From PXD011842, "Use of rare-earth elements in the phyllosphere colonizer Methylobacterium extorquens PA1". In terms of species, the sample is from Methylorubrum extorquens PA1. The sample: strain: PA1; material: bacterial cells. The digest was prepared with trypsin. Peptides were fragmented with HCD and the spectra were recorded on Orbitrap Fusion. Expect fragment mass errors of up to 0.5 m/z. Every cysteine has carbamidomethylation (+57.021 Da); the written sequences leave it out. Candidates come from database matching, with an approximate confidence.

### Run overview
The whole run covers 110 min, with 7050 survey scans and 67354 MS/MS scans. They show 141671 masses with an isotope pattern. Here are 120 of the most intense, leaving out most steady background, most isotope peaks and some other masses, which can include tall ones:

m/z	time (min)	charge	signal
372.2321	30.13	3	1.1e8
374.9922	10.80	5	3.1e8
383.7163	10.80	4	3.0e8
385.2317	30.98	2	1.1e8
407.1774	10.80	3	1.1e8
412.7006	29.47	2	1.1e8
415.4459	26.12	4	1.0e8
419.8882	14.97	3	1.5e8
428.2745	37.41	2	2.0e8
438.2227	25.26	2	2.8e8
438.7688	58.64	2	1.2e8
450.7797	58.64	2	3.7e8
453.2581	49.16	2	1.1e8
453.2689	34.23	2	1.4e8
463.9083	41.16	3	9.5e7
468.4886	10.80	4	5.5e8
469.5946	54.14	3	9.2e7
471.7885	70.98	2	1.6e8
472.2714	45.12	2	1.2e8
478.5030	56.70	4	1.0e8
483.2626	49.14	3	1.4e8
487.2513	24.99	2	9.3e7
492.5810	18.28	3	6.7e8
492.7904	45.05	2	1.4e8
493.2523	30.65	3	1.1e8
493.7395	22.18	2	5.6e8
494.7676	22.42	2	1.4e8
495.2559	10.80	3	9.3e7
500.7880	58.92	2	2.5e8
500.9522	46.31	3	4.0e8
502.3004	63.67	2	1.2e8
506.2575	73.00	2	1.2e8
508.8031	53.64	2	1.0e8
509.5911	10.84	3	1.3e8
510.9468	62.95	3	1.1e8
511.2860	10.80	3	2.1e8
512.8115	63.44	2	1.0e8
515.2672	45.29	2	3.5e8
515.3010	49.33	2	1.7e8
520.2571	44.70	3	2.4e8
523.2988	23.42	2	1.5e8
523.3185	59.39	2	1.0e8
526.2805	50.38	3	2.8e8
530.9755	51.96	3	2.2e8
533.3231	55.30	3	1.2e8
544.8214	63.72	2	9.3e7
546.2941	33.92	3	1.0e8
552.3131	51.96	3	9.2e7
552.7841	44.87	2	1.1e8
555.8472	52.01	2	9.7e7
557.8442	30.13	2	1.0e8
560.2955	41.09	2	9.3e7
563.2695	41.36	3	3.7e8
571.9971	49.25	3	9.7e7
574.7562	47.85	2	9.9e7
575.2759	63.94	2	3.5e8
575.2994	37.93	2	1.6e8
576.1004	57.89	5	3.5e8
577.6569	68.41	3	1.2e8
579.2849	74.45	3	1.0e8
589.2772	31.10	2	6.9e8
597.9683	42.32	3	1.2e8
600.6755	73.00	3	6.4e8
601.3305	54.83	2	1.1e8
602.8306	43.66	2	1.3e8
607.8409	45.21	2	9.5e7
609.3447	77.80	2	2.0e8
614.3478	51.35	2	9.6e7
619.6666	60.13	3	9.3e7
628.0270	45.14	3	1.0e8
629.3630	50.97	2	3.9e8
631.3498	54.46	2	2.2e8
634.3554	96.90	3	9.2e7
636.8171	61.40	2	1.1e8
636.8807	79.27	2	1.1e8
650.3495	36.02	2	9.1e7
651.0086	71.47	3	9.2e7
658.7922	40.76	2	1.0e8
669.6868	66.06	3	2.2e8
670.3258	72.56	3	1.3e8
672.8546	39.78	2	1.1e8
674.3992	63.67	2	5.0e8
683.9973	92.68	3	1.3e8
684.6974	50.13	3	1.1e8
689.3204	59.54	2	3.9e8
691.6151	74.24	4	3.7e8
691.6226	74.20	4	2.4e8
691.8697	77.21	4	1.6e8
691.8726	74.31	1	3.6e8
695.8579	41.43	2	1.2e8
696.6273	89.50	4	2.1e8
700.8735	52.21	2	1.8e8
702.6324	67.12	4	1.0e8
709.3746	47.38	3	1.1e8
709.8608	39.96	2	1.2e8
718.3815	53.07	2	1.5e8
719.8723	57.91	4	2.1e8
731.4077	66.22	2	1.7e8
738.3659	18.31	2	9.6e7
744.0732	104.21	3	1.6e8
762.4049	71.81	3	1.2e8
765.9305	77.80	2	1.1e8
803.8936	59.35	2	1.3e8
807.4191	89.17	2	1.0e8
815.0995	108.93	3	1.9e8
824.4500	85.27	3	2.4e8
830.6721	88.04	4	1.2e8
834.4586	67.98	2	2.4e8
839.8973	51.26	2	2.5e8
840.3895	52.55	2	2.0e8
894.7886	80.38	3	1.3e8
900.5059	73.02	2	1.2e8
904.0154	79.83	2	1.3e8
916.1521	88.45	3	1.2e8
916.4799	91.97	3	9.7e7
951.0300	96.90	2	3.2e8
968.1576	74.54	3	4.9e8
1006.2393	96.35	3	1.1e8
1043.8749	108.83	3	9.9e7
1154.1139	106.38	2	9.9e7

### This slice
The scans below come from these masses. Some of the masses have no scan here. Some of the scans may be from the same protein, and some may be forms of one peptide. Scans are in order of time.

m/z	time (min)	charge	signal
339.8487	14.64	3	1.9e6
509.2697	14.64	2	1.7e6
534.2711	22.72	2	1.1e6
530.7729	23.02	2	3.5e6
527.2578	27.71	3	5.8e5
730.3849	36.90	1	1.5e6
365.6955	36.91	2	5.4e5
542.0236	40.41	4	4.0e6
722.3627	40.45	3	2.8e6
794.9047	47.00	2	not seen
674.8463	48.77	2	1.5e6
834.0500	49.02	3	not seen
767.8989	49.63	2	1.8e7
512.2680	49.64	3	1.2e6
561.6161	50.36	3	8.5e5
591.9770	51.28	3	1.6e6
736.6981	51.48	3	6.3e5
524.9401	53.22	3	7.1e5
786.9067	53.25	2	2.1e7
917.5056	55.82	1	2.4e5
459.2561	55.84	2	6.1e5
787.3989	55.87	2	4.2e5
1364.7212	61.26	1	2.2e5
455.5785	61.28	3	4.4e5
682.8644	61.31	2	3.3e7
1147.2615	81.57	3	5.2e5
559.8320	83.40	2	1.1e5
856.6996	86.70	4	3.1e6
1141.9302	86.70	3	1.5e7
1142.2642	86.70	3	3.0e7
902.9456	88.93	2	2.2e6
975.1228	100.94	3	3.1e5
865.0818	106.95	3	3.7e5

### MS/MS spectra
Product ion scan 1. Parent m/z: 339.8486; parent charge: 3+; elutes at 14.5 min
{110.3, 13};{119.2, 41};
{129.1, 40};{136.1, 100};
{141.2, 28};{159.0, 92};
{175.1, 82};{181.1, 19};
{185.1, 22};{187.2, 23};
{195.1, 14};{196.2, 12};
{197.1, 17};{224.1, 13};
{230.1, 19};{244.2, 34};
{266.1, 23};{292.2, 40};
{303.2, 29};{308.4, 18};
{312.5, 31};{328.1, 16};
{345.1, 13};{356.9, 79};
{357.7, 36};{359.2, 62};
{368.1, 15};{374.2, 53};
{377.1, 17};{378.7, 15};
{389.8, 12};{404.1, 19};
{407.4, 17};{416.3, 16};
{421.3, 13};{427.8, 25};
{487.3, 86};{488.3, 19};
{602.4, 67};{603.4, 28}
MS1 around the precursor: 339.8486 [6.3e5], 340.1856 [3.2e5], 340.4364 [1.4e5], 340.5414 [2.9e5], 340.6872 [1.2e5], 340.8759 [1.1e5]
Sequence: DATQDLAKR (99%)
From: ATP synthase epsilon chain (atpC, A0A1S1P610, Methylorubrum extorquens)
Explained peaks: 159.0: a2, 487.3: y4, 175.1: y1, 602.4: y5, 374.2: y3, 244.2: y4(2+), 303.2: y2, 603.4: y5+i, 266.1: b5(2+), 488.3: y4+i, 407.4: y7-18(2+), 416.3: y7(2+) or b4

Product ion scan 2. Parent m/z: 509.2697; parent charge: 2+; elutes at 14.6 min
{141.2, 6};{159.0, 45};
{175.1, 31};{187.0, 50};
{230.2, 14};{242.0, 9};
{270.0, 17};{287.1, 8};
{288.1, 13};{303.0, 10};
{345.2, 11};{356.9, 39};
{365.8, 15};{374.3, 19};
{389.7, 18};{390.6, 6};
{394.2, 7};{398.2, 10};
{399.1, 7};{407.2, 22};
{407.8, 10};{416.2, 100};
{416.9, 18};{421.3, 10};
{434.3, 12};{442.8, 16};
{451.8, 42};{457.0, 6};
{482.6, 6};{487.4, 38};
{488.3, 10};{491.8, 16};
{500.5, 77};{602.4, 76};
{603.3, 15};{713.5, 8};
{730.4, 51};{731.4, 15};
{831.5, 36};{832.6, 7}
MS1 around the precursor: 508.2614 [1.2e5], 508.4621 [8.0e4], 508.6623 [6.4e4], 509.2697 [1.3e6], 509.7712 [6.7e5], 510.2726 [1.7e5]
The same neutral mass as scan 1, in a different charge state and at about the same time. Recurring here: scan 1's y1, y3, y4 and y5.
Sequence: DATQDLAKR (99%)
From: ATP synthase epsilon chain (atpC, A0A1S1P610, Methylorubrum extorquens)
Explained peaks: 416.2: b4, 500.5: p-18(2+), 602.4: y5, 730.4: y6, 187.0: b2, 159.0: a2, 451.8: y8(2+), 487.4: y4, 831.5: y7, 175.1: y1, 374.3: y3, 442.8: y8-18(2+), 731.4: y6+i, 603.3: y5+i, 365.8: y6(2+), 288.1: b3, 398.2: b4-18, 488.3: y4+i, 713.5: y6-17, 832.6: y7+i

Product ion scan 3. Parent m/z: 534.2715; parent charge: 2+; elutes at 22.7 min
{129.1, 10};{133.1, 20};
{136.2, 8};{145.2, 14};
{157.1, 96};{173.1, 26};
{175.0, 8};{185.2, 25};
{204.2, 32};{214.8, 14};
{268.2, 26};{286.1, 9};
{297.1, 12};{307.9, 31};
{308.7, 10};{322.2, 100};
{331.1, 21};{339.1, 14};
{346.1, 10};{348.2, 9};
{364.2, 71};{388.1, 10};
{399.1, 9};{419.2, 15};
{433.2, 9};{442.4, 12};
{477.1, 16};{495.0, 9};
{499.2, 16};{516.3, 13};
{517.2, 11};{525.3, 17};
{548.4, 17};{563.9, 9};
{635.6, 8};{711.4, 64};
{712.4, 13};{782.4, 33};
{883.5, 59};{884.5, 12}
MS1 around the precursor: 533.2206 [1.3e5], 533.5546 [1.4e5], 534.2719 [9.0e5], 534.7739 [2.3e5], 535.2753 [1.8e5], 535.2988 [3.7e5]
Sequence: AITAYEASGGK (99%)
From: 3',5'-cyclic-nucleotide phosphodiesterase (KEC54_06720, A0A1P8QJA7, Methylorubrum extorquens)
Explained peaks: 157.1: a2, 711.4: y7, 883.5: y9, 782.4: y8, 204.2: y2, 268.2: b3-18, 185.2: b2, 525.3: p-18(2+), 548.4: y6, 419.2: y5, 712.4: y7+i, 442.4: y9(2+), 884.5: y9+i, 129.1: y1-18, 348.2: y4, 286.1: b3, 136.2: immonium Y

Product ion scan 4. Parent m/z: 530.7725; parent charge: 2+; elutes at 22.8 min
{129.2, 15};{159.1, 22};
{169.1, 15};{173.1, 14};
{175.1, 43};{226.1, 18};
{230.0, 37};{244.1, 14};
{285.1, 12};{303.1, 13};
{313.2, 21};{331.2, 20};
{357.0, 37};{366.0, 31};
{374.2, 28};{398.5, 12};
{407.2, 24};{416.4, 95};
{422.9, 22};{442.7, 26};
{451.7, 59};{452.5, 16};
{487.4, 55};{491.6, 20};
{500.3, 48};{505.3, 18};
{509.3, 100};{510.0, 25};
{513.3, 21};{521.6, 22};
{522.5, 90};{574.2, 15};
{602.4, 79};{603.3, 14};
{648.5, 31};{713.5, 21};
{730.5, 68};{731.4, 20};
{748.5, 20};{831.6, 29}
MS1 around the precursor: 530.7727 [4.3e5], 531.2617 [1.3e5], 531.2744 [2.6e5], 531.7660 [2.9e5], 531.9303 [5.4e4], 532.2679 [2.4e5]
Relative to scan 2, this peptide measures about 43.01 Da heavier. Recurring here: that scan's y1, y3, y4, y5, y6, y6(2+), y7 and y8(2+). Moved by the same mass: that scan's b2 to 230.0, b3 to 331.2.
Sequence: (carb)-DATQDLAKR (90%)
From: ATP synthase epsilon chain (atpC, A0A1S1P610, Methylorubrum extorquens)
Explained peaks: 416.4: y7(2+), 602.4: y5, 730.5: y6, 451.7: y8(2+), 487.4: y4, 175.1: y1, 230.0: b2, 366.0: y6(2+), 831.6: y7, 374.2: y3, 159.1: b1, 713.5: y6-17, 313.2: b3-18, 731.4: y6+i, 331.2: b3, 574.2: b5, 603.3: y5+i, 303.1: a3 or y2

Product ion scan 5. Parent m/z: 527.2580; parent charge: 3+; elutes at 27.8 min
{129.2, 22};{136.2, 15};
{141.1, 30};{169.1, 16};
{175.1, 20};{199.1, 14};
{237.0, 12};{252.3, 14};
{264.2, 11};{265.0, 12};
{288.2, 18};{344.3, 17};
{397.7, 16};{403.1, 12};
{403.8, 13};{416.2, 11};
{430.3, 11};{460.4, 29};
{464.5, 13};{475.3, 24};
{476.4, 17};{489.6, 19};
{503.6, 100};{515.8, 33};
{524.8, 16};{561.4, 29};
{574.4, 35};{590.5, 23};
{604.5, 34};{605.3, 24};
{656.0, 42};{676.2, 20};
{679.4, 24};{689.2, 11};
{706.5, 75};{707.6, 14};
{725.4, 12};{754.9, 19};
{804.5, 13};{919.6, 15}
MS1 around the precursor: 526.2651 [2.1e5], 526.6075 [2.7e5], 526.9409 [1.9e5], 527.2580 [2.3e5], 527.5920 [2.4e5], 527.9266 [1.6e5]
Sequence: APTYVEDKDSGELR (99%)
From: Large ribosomal subunit protein bL32 (rpmF, A9W7T2, Methylorubrum extorquens)
Explained peaks: 503.6: y13(3+), 706.5: y12(2+), 656.0: y11(2+), 574.4: y10(2+), 515.8: y9-18(2+), 141.1: a2, 561.4: y5, 460.4: y8(2+), 676.2: y6, 175.1: y1, 754.9: y13(2+), 288.2: y2, 169.1: b2, 524.8: y9(2+), 804.5: y7, 403.1: y7(2+)

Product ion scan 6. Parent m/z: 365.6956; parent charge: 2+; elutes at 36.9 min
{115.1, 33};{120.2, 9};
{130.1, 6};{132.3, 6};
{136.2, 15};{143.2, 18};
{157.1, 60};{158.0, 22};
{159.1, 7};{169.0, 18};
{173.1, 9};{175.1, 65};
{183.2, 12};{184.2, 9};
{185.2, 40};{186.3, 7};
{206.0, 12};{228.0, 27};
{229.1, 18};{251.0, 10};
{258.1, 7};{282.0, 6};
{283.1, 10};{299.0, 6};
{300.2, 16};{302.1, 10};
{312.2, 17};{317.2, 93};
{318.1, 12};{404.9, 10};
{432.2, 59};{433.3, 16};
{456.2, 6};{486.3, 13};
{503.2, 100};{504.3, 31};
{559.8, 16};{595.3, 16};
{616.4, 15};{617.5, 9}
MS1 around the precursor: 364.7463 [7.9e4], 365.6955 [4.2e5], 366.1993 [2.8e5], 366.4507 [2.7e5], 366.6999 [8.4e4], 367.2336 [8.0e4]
Sequence: QVADAAR (99%)
From: histidine kinase (Mchl_0540, B7L1S7, Methylorubrum extorquens)
Explained peaks: 503.2: y5, 317.2: y3, 175.1: y1, 157.1: y1-18, 432.2: y4, 504.3: y5+i, 300.2: y3-17, 433.3: y4+i, 282.0: b3-17

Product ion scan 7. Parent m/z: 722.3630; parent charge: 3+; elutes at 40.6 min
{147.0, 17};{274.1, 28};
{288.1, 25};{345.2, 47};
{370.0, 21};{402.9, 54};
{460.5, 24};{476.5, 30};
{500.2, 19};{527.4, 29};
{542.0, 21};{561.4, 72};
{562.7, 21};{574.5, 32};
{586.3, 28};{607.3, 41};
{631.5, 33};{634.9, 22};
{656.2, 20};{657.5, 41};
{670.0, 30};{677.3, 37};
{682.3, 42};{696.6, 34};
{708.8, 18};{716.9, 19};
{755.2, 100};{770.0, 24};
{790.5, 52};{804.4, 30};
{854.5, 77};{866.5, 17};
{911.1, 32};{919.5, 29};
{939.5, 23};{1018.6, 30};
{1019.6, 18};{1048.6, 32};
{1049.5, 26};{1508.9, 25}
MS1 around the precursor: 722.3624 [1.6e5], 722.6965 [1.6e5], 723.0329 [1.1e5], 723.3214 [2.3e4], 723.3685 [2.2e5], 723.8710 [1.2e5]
Against scan 5, this peptide measures about 585.32 Da heavier. The peaks in common include scan 5's y2, y5, y7, y7(2+), y8(2+), y10(2+), y11(2+) and y13(2+).
Sequence: SADALKAPTYVEDKDSGELR (99%)
From: Large ribosomal subunit protein bL32 (rpmF, A9W7T2, Methylorubrum extorquens)
Explained peaks: 755.2: y13(2+), 854.5: y15(2+), 561.4: y5, 402.9: y7(2+), 790.5: y14(2+), 345.2: b4, 657.5: b7, 631.5: y17(3+), 911.1: y16(2+), 574.5: y10(2+), 1048.6: y9, 1018.6: b10, 670.0: y18(3+), 804.4: y7, 527.4: y14(3+), 919.5: y8, 586.3: b6, 274.1: b3, 1049.5: y9+i, 1508.9: y13, 288.1: y2, 460.5: y8(2+), 939.5: b18(2+), 656.2: y11(2+), 1019.6: b10+i

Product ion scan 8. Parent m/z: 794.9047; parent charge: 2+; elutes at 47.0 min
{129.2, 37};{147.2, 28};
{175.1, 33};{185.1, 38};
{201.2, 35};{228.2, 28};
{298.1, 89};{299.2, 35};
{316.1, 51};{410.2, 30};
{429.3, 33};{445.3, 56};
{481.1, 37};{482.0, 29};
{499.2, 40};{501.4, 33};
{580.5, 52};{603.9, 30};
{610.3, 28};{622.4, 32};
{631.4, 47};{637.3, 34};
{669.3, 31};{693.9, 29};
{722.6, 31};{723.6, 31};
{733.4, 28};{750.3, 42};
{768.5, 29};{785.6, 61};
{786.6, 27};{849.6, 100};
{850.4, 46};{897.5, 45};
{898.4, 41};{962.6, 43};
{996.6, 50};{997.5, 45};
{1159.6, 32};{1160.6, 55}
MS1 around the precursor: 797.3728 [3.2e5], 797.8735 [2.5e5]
Sequence: EALNAQIVQM(ox)QEAK (99%)
From: ATP synthase epsilon chain (atpC, A0A1S1P610, Methylorubrum extorquens)
Explained peaks: 849.6: y7, 850.4: y7+i, 962.6: y8, 750.3: y6, 499.2: b5, 129.2: y1-18, 201.2: b2, 622.4: y5, 410.2: b4-18, 610.3: b6-17, 147.2: y1, 733.4: y6-17

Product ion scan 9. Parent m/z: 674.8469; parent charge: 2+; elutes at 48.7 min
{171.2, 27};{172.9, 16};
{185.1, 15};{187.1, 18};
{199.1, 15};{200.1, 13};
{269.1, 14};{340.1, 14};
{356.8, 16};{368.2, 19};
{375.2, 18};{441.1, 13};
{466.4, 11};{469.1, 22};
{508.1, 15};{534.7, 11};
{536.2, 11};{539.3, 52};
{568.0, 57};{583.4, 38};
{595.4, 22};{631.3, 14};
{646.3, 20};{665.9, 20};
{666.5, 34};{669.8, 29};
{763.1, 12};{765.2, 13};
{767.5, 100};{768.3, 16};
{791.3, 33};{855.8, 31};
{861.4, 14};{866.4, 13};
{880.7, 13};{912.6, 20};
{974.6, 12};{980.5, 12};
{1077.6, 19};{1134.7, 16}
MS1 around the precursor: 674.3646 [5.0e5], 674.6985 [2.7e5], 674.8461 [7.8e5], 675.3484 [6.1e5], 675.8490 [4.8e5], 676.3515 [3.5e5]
Sequence: ITGPGGVTASARFD (99%)
From: Uncharacterized protein (TK0001_2953, A0A2N9AQB6, Methylorubrum extorquens)
Explained peaks: 767.5: y7, 568.0: y12(2+), 539.3: y11(2+), 595.4: y5, 912.6: b11, 665.9: p-18(2+), 1077.6: y11, 1134.7: y12, 768.3: y7+i, 866.4: y8, 980.5: y10, 466.4: b6-17

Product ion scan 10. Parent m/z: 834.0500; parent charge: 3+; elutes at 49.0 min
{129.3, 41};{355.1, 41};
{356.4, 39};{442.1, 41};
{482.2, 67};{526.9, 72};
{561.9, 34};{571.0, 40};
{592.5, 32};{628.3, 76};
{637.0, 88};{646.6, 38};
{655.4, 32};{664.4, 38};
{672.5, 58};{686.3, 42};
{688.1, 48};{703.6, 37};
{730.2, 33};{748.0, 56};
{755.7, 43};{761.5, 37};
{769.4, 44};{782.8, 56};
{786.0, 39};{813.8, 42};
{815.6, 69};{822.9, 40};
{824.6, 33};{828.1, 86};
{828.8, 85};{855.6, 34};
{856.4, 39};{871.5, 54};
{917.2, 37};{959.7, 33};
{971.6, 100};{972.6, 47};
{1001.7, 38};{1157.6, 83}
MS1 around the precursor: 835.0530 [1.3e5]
Sequence: QALRDATDKASDAWDSASEYGSR (90%)
From: Uncharacterized protein (BK022_03290, A0A1S1P9C9, Methylorubrum extorquens)
Explained peaks: 971.6: y9, 637.0: b12(2+), 828.1: p-18(3+), 1157.6: y10 or b11, 815.6: y15(2+), 482.2: y4, 672.5: y12(2+) or b13(2+), 871.5: b8, 972.6: y9+i, 769.4: y7, 822.9: b15(2+), 856.4: y8, 730.2: y20(3+), 655.4: b6

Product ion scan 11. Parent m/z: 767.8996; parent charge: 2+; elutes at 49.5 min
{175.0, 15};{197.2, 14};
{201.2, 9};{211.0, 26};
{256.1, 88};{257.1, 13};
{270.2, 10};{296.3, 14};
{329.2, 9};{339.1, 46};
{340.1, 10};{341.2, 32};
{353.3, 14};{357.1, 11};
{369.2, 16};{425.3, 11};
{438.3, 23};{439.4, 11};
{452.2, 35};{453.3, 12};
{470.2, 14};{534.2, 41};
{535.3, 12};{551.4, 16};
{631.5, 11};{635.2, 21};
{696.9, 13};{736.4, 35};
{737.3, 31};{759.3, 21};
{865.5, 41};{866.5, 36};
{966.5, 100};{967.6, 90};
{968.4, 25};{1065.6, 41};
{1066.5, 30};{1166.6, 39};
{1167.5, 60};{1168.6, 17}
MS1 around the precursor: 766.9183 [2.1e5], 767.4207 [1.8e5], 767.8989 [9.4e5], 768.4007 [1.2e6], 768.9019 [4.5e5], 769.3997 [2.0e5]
Sequence: VGVITVTETTGNGMR (99%)
From: ATP synthase epsilon chain (atpC, A0A1S1P610, Methylorubrum extorquens)
Explained peaks: 966.5: y9, 256.1: b3, 1065.6: y10, 534.2: y5, 865.5: y8, 1166.6: y11, 736.4: y7, 452.2: b5-18, 341.2: a4, 1066.5: y10+i, 635.2: y6, 551.4: b6-18, 369.2: b4, 175.0: y1, 470.2: b5, 453.3: b5-18+i, 535.3: y5+i, 631.5: y12-18(2+)

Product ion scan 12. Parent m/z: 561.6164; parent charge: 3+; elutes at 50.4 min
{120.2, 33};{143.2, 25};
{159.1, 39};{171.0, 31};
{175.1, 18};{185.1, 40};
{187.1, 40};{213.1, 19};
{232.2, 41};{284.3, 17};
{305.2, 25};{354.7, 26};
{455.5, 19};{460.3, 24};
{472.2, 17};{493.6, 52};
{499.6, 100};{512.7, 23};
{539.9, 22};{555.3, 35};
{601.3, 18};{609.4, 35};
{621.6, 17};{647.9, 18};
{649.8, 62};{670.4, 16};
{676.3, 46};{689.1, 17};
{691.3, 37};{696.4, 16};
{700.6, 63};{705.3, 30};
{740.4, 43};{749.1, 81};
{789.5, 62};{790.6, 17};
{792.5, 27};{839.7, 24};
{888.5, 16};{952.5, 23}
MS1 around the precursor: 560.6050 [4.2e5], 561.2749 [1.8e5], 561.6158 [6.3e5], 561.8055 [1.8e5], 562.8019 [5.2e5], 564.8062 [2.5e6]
Sequence: VSPTSADHVLTDLDGR (99%)
From: Threonylcarbamoyl-AMP synthase (TK0001_1353, A0A2N9AKS6, Methylorubrum extorquens)
Explained peaks: 499.6: y14(3+), 749.1: y14(2+), 700.6: y13(2+), 789.5: y7, 649.8: y12(2+), 676.3: y6, 232.2: y2, 187.1: b2, 159.1: a2, 792.5: y15(2+), 460.3: y4, 175.1: y1, 284.3: b3, 790.6: y7+i, 472.2: b5, 888.5: y8

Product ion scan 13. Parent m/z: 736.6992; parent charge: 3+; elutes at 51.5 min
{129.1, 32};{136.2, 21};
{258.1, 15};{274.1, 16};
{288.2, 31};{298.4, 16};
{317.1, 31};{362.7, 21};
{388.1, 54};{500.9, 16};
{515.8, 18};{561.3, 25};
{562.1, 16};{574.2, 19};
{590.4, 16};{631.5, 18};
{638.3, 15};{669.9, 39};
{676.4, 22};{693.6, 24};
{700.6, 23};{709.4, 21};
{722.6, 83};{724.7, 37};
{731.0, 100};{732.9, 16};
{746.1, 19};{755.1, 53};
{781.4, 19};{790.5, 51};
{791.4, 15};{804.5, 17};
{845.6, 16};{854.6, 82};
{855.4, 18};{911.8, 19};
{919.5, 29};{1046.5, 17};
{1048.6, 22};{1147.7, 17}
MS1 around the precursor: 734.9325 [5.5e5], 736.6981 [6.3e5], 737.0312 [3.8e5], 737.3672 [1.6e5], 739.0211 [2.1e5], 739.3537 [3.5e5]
Against scan 7, this peptide measures about 43.01 Da heavier. Shared peaks include scan 7's y8, y9, y10(2+), y13(2+), y14(2+), y15(2+), y17(3+) and y18(3+). Moved by the same mass: scan 7's b3 to 317.1, b4 to 388.1.
Sequence: (carb)-SADALKAPTYVEDKDSGELR (85%)
From: Large ribosomal subunit protein bL32 (rpmF, A9W7T2, Methylorubrum extorquens)
Explained peaks: 731.0: p-18(3+), 854.6: y15(2+), 388.1: b4, 755.1: y13(2+), 790.5: y14(2+), 669.9: y18(3+), 288.2: y2, 317.1: b3, 919.5: y8, 561.3: y5, 693.6: y19(3+), 1048.6: y9, 676.4: y6, 136.2: immonium Y, 746.1: y13-18(2+), 574.2: y10(2+), 631.5: y17(3+), 804.5: y7, 1147.7: y10, 845.6: y15-18(2+)

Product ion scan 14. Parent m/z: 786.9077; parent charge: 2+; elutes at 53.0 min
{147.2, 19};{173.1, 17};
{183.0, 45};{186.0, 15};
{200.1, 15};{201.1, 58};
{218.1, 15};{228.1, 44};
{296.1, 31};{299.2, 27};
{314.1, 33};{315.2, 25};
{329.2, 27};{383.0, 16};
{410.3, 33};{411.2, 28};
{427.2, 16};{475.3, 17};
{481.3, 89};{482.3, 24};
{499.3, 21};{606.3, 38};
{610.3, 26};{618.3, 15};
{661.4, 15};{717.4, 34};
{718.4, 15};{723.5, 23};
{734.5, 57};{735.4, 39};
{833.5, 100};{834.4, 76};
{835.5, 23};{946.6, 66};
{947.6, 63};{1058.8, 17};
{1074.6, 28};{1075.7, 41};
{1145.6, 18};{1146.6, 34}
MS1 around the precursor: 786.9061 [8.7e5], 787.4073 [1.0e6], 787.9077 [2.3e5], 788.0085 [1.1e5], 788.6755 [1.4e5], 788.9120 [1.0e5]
Relative to scan 8, the neutral mass is about 15.99 Da lighter. Recurring here: that scan's b2, b5 and y1. Moved by the same mass: that scan's y5 to 606.3, y6 to 734.5, y7 to 833.5, y8 to 946.6.
Sequence: EALNAQIVQMQEAK (99%)
From: ATP synthase epsilon chain (atpC, A0A1S1P610, Methylorubrum extorquens)
Explained peaks: 833.5: y7, 481.3: b5-18, 946.6: y8, 201.1: b2, 734.5: y6, 183.0: b2-18, 606.3: y5, 717.4: y6-17, 314.1: b3, 410.3: b4-18, 1074.6: y9, 329.2: y3-18, 610.3: b6-17, 723.5: b7-17, 499.3: b5, 147.2: y1, 1145.6: y10, 475.3: y4, 173.1: a2, 200.1: y2-18, 218.1: y2, 718.4: y6-17+i

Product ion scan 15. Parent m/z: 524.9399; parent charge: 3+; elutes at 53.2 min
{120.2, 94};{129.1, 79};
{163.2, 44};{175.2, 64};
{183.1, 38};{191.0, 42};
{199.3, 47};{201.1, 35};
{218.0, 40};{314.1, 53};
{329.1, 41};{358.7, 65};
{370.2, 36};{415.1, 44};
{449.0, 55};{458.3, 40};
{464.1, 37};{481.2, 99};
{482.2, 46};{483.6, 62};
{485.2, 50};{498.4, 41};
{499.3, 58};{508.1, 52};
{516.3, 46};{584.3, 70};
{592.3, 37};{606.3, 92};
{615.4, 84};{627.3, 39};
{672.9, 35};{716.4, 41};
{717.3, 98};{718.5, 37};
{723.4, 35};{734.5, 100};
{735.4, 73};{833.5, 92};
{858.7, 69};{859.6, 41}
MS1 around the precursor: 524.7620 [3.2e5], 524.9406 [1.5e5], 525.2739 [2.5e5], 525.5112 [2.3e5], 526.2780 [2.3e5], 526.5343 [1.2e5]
Same neutral mass as scan 14, at another charge and at about the same time. Shared peaks include scan 14's b2, b5, y5, y6 and y7.
Sequence: EALNAQIVQMQEAK (99%)
From: ATP synthase epsilon chain (atpC, A0A1S1P610, Methylorubrum extorquens)
Explained peaks: 734.5: y6, 833.5: y7, 606.3: y5, 129.1: y1-18, 499.3: b5, 627.3: b6, 201.1: b2

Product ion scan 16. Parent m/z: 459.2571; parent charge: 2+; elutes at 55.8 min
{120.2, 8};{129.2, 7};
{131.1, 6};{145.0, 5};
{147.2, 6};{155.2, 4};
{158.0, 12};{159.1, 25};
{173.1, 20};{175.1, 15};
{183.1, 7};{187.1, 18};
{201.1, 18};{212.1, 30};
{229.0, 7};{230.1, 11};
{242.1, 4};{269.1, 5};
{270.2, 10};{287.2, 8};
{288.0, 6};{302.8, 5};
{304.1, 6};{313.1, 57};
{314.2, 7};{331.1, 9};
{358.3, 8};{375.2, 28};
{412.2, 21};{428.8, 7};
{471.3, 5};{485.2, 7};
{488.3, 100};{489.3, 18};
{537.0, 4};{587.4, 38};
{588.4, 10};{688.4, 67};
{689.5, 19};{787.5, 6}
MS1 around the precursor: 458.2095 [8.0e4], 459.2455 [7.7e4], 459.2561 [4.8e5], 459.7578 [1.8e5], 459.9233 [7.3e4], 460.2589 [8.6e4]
Sequence: (carb)-SVTVLAER (90%)
From: ATP synthase epsilon chain (atpC, A0A1S1P610, Methylorubrum extorquens)
Explained peaks: 488.3: y4, 688.4: y6, 313.1: b3-18, 587.4: y5, 212.1: b2-18, 375.2: y3, 412.2: b4-18, 689.5: y6+i, 489.3: y4+i, 175.1: y1, 158.0: y1-17, 230.1: b2, 588.4: y5+i, 331.1: b3, 358.3: y3-17, 287.2: y2-17, 787.5: y7, 131.1: b1, 304.1: y2, 471.3: y4-17

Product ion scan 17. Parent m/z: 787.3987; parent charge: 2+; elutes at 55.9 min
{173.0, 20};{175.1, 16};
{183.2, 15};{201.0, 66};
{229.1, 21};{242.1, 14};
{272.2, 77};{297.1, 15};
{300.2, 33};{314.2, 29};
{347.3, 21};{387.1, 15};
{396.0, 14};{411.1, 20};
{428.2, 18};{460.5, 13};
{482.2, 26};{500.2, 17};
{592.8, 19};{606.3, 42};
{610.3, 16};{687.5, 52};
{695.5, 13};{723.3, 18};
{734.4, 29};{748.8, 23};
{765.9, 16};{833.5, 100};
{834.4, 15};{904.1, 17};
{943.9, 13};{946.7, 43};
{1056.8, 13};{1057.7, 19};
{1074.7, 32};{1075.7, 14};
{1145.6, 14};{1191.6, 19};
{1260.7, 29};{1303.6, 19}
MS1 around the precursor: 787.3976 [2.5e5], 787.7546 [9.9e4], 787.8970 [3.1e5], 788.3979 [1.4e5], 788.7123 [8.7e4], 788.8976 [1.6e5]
Compared with scan 14, the neutral mass is about 0.98 Da heavier. Shared peaks include scan 14's b2, b3, y5, y6, y7, y8, y9 and y10.
Sequence: EALN(deam)AQIVQMQEAK (98%)
From: ATP synthase epsilon chain (atpC, A0A1S1P610, Methylorubrum extorquens)
Explained peaks: 833.5: y7, 201.0: b2, 687.5: y12(2+), 946.7: y8, 606.3: y5, 1074.7: y9, 734.4: y6, 314.2: b3, 1260.7: y11, 482.2: b5-18, 347.3: y3, 173.0: a2, 411.1: b4-18, 1057.7: y9-17, 500.2: b5, 610.3: b6-18, 834.4: y7+i, 183.2: b2-18, 1075.7: y9+i, 1145.6: y10

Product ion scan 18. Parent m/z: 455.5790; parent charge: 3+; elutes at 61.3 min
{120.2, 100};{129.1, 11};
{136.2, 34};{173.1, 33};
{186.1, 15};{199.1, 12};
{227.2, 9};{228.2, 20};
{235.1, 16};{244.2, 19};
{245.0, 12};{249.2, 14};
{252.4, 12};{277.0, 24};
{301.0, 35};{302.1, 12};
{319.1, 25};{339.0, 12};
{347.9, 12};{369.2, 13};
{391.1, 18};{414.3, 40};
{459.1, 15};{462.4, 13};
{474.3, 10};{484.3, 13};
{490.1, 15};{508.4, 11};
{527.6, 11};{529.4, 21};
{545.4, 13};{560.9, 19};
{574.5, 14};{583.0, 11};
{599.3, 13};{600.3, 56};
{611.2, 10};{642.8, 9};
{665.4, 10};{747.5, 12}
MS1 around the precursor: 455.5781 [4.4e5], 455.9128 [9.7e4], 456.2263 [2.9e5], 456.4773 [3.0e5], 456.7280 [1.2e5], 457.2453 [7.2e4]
Sequence: IYVQGGFADIGPK (99%)
From: ATP synthase epsilon chain (atpC, A0A1S1P610, Methylorubrum extorquens)
Explained peaks: 120.2: immonium F, 600.3: y6, 414.3: y4, 301.0: y3 or y6(2+), 136.2: immonium Y, 277.0: b2, 529.4: y5, 244.2: y2, 249.2: a2, 747.5: y7, 129.1: y1-18, 227.2: y2-17

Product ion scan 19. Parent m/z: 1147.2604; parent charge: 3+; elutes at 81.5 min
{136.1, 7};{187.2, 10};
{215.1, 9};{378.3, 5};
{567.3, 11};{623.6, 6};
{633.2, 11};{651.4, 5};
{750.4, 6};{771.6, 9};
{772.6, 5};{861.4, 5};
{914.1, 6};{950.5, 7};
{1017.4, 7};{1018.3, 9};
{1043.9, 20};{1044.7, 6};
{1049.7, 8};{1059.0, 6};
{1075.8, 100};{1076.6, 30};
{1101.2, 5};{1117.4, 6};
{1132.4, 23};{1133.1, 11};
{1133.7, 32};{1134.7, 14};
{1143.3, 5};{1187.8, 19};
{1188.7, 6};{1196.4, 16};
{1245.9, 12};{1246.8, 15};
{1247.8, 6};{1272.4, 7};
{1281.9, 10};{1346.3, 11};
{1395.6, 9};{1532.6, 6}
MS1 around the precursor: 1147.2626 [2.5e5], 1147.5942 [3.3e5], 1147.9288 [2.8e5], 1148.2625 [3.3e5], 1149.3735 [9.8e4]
Sequence: TLYSGEVEAVQLPGSEGEM(ox)TVLPGHAPVLTTLK (90%)
From: ATP synthase epsilon chain (atpC, A0A1S1P610, Methylorubrum extorquens)
Explained peaks: 1075.8: y21(2+), 1133.7: y11, 1132.4: y22(2+), 1196.4: y23(2+), 1246.8: y12, 1134.7: y11+i, 1245.9: y24(2+), 567.3: y11(2+), 187.2: a2, 1018.3: y20-18(2+), 215.1: b2, 771.6: y7, 1395.6: y27(2+), 1049.7: b10, 950.5: b9, 136.1: immonium Y, 1272.4: y25-18(2+), 1247.8: y12+i, 750.4: b7, 378.3: b3, 651.4: b6, 861.4: b8-18, 772.6: y7+i

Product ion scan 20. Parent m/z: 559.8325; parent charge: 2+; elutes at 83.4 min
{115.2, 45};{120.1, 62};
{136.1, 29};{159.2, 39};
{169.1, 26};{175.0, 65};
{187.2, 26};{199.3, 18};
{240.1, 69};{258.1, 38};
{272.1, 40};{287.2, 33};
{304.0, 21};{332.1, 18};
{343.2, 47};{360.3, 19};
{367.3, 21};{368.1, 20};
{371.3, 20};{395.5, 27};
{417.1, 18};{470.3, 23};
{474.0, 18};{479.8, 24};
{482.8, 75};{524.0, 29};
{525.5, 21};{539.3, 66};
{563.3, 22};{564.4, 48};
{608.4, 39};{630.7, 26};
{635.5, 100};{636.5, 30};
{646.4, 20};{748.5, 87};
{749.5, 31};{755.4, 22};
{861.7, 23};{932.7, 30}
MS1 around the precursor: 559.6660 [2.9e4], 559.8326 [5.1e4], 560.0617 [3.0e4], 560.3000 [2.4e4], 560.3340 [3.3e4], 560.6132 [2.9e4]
Sequence: VSALIAFLER (99%)
From: Transcriptional regulator, LysR family (TK0001_3762, A0A2N9ASL9, Methylorubrum extorquens)
Explained peaks: 635.5: y5, 748.5: y6, 240.1: b3-18, 175.0: y1, 120.1: immonium F, 564.4: y4, 159.2: a2, 258.1: b3, 749.5: y6+i, 932.7: y8, 636.5: y5+i, 187.2: b2, 169.1: b2-18, 861.7: y7, 304.0: y2, 371.3: b4, 417.1: y3

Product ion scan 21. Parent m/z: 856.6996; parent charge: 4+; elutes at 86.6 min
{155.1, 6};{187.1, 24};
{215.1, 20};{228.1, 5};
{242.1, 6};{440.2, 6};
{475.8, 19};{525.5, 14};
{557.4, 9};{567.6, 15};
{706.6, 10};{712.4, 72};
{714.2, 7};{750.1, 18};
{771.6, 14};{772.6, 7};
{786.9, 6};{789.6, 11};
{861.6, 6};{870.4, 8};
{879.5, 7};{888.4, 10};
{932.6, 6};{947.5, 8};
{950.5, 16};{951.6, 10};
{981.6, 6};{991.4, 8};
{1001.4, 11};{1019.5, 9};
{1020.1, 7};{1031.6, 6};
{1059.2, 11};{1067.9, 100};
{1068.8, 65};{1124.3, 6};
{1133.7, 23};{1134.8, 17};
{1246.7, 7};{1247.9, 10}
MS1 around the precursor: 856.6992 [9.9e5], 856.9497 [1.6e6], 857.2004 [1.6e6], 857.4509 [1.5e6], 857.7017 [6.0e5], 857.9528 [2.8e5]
Compared with scan 19, the neutral mass is about 15.99 Da lighter. The peaks in common include scan 19's b2, b9, y7, y11, y11(2+) and y12. Moved by the same mass, divided by the ion's charge: scan 19's y21(2+) to 1067.9, y22(2+) to 1124.3.
Sequence: TLYSGEVEAVQLPGSEGEMTVLPGHAPVLTTLK (90%)
From: ATP synthase epsilon chain (atpC, A0A1S1P610, Methylorubrum extorquens)
Explained peaks: 1067.9: y21(2+), 712.4: y21(3+), 1133.7: y11, 215.1: b2, 475.8: b9(2+), 750.1: y22(3+), 1134.8: y11+i, 950.5: b9, 567.6: y11(2+), 525.5: b10(2+), 771.6: y7, 789.6: y15(2+), 951.6: b9+i, 1019.5: y20(2+) or y10-17, 557.4: y5-18, 947.5: y18(2+), 1246.7: y12, 772.6: y7+i, 879.5: b8, 932.6: b9-18, 1124.3: y22(2+)

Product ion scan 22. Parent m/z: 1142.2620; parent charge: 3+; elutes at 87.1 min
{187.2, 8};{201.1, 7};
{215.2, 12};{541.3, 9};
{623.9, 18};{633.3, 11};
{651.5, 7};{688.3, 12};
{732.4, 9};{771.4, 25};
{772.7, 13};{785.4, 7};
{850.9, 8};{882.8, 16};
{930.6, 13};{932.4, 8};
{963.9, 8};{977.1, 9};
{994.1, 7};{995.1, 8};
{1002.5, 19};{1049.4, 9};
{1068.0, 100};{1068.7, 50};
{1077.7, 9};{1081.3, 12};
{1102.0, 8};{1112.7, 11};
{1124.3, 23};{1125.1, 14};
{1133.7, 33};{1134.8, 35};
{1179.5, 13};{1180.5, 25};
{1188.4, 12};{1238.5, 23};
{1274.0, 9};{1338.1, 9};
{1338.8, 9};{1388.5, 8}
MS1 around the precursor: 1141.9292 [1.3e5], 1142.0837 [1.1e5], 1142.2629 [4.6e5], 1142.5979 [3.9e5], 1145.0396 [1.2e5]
Sequence: TLYSGEVEAVQLPGSEGEMTVLPGHAPVLTTLK selected as M+1 (75%) or TLYSGEVEAVQ(deam)LPGSEGEMTVLPGHAPVLTTLK (5%)
The extra dalton could be deamidation or an isotope peak.
From: ATP synthase epsilon chain (atpC, A0A1S1P610, Methylorubrum extorquens), if the peptide is right
Explained peaks under the best match: 1068.0: y21(2+), 1133.7: y11, 771.4: y7, 1124.3: y22(2+), 623.9: y12(2+), 882.8: y17(2+), 215.2: b2, 1188.4: y23(2+), 633.3: b6-18, 1338.1: y26(2+), 1049.4: b10, 732.4: b7-18, 187.2: a2, 932.4: b9-18, 651.5: b6

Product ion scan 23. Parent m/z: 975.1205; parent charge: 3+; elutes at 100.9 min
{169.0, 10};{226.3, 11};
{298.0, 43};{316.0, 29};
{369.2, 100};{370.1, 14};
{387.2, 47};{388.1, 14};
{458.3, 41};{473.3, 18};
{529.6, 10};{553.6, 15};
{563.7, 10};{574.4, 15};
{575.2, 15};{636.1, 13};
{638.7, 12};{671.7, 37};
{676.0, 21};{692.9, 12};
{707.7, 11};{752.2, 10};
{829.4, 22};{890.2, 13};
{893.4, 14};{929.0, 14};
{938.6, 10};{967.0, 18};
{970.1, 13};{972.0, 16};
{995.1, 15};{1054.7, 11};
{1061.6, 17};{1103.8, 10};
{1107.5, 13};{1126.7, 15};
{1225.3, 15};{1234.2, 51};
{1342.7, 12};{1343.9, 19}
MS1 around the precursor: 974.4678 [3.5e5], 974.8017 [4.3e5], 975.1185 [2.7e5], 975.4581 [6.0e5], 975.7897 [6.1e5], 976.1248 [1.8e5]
Sequence: none found

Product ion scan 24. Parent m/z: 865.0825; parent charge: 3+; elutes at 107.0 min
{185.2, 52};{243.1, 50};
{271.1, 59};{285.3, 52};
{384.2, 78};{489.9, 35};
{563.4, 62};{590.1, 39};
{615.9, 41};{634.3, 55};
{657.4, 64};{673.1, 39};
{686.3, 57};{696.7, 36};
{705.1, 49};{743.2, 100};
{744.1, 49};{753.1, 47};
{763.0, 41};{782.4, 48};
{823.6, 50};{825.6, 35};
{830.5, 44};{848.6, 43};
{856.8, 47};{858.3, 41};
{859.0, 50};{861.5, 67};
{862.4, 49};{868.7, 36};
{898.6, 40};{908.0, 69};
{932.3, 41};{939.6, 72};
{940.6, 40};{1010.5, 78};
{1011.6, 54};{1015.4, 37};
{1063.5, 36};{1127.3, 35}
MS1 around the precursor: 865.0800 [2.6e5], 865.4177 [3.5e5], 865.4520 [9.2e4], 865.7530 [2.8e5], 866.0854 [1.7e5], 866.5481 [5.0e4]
Sequence: unidentified

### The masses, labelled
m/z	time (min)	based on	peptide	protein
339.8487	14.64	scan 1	DATQDLAKR	atpC
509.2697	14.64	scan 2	DATQDLAKR	atpC
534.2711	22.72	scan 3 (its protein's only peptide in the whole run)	AITAYEASGGK	3',5'-cyclic-nucleotide phosphodiesterase (A0A1P8QJA7) (rests on one peptide)
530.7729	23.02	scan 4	(carb)-DATQDLAKR	atpC
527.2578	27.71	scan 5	APTYVEDKDSGELR	rpmF
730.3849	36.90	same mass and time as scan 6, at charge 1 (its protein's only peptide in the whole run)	QVADAAR	histidine kinase (B7L1S7) (rests on one peptide)
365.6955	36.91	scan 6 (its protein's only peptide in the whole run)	QVADAAR	histidine kinase (B7L1S7) (rests on one peptide)
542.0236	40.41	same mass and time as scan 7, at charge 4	SADALKAPTYVEDKDSGELR	rpmF
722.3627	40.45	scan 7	SADALKAPTYVEDKDSGELR	rpmF
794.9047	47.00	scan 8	EALNAQIVQM(ox)QEAK	atpC
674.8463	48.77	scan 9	ITGPGGVTASARFD	Uncharacterized protein (A0A2N9AQB6)
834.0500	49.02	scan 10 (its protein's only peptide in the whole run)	QALRDATDKASDAWDSASEYGSR	Uncharacterized protein (A0A1S1P9C9) (rests on one peptide)
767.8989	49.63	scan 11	VGVITVTETTGNGMR	atpC
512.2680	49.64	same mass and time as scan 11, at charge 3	VGVITVTETTGNGMR	atpC
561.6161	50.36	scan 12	VSPTSADHVLTDLDGR	Threonylcarbamoyl-AMP synthase (A0A2N9AKS6)
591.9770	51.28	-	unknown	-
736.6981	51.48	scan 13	(carb)-SADALKAPTYVEDKDSGELR	rpmF
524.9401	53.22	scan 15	EALNAQIVQMQEAK	atpC
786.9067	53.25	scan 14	EALNAQIVQMQEAK	atpC
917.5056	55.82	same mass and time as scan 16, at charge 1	(carb)-SVTVLAER	atpC
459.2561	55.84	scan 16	(carb)-SVTVLAER	atpC
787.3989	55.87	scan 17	EALN(deam)AQIVQMQEAK	atpC
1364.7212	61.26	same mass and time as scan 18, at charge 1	IYVQGGFADIGPK	atpC
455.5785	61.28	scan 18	IYVQGGFADIGPK	atpC
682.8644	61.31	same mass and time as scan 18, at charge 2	IYVQGGFADIGPK	atpC
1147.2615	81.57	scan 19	TLYSGEVEAVQLPGSEGEM(ox)TVLPGHAPVLTTLK	atpC
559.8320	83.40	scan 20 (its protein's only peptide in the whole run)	VSALIAFLER	Transcriptional regulator, LysR family (A0A2N9ASL9) (rests on one peptide)
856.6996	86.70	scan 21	TLYSGEVEAVQLPGSEGEMTVLPGHAPVLTTLK	atpC
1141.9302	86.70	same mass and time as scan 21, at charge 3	TLYSGEVEAVQLPGSEGEMTVLPGHAPVLTTLK	atpC
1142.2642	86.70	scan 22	TLYSGEVEAVQLPGSEGEMTVLPGHAPVLTTLK selected as M+1 (uncertain)	atpC, if the peptide is right
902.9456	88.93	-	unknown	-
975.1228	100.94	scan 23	unknown	-
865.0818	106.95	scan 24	unknown	-

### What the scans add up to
- Scans 1, 2, 4, 8, 11, 14, 15, 16, 17, 18, 19 and 21: 6 peptides of ATP synthase epsilon chain (atpC, A0A1S1P610, Methylorubrum extorquens). These scans cover residues 14-82 and 106-128 of its 133 residues. Scan 22 may belong here too.
- Scans 5, 7 and 13: 2 peptides of Large ribosomal subunit protein bL32 (rpmF, A9W7T2, Methylorubrum extorquens). These scans cover residues 18-37 of its 62 residues.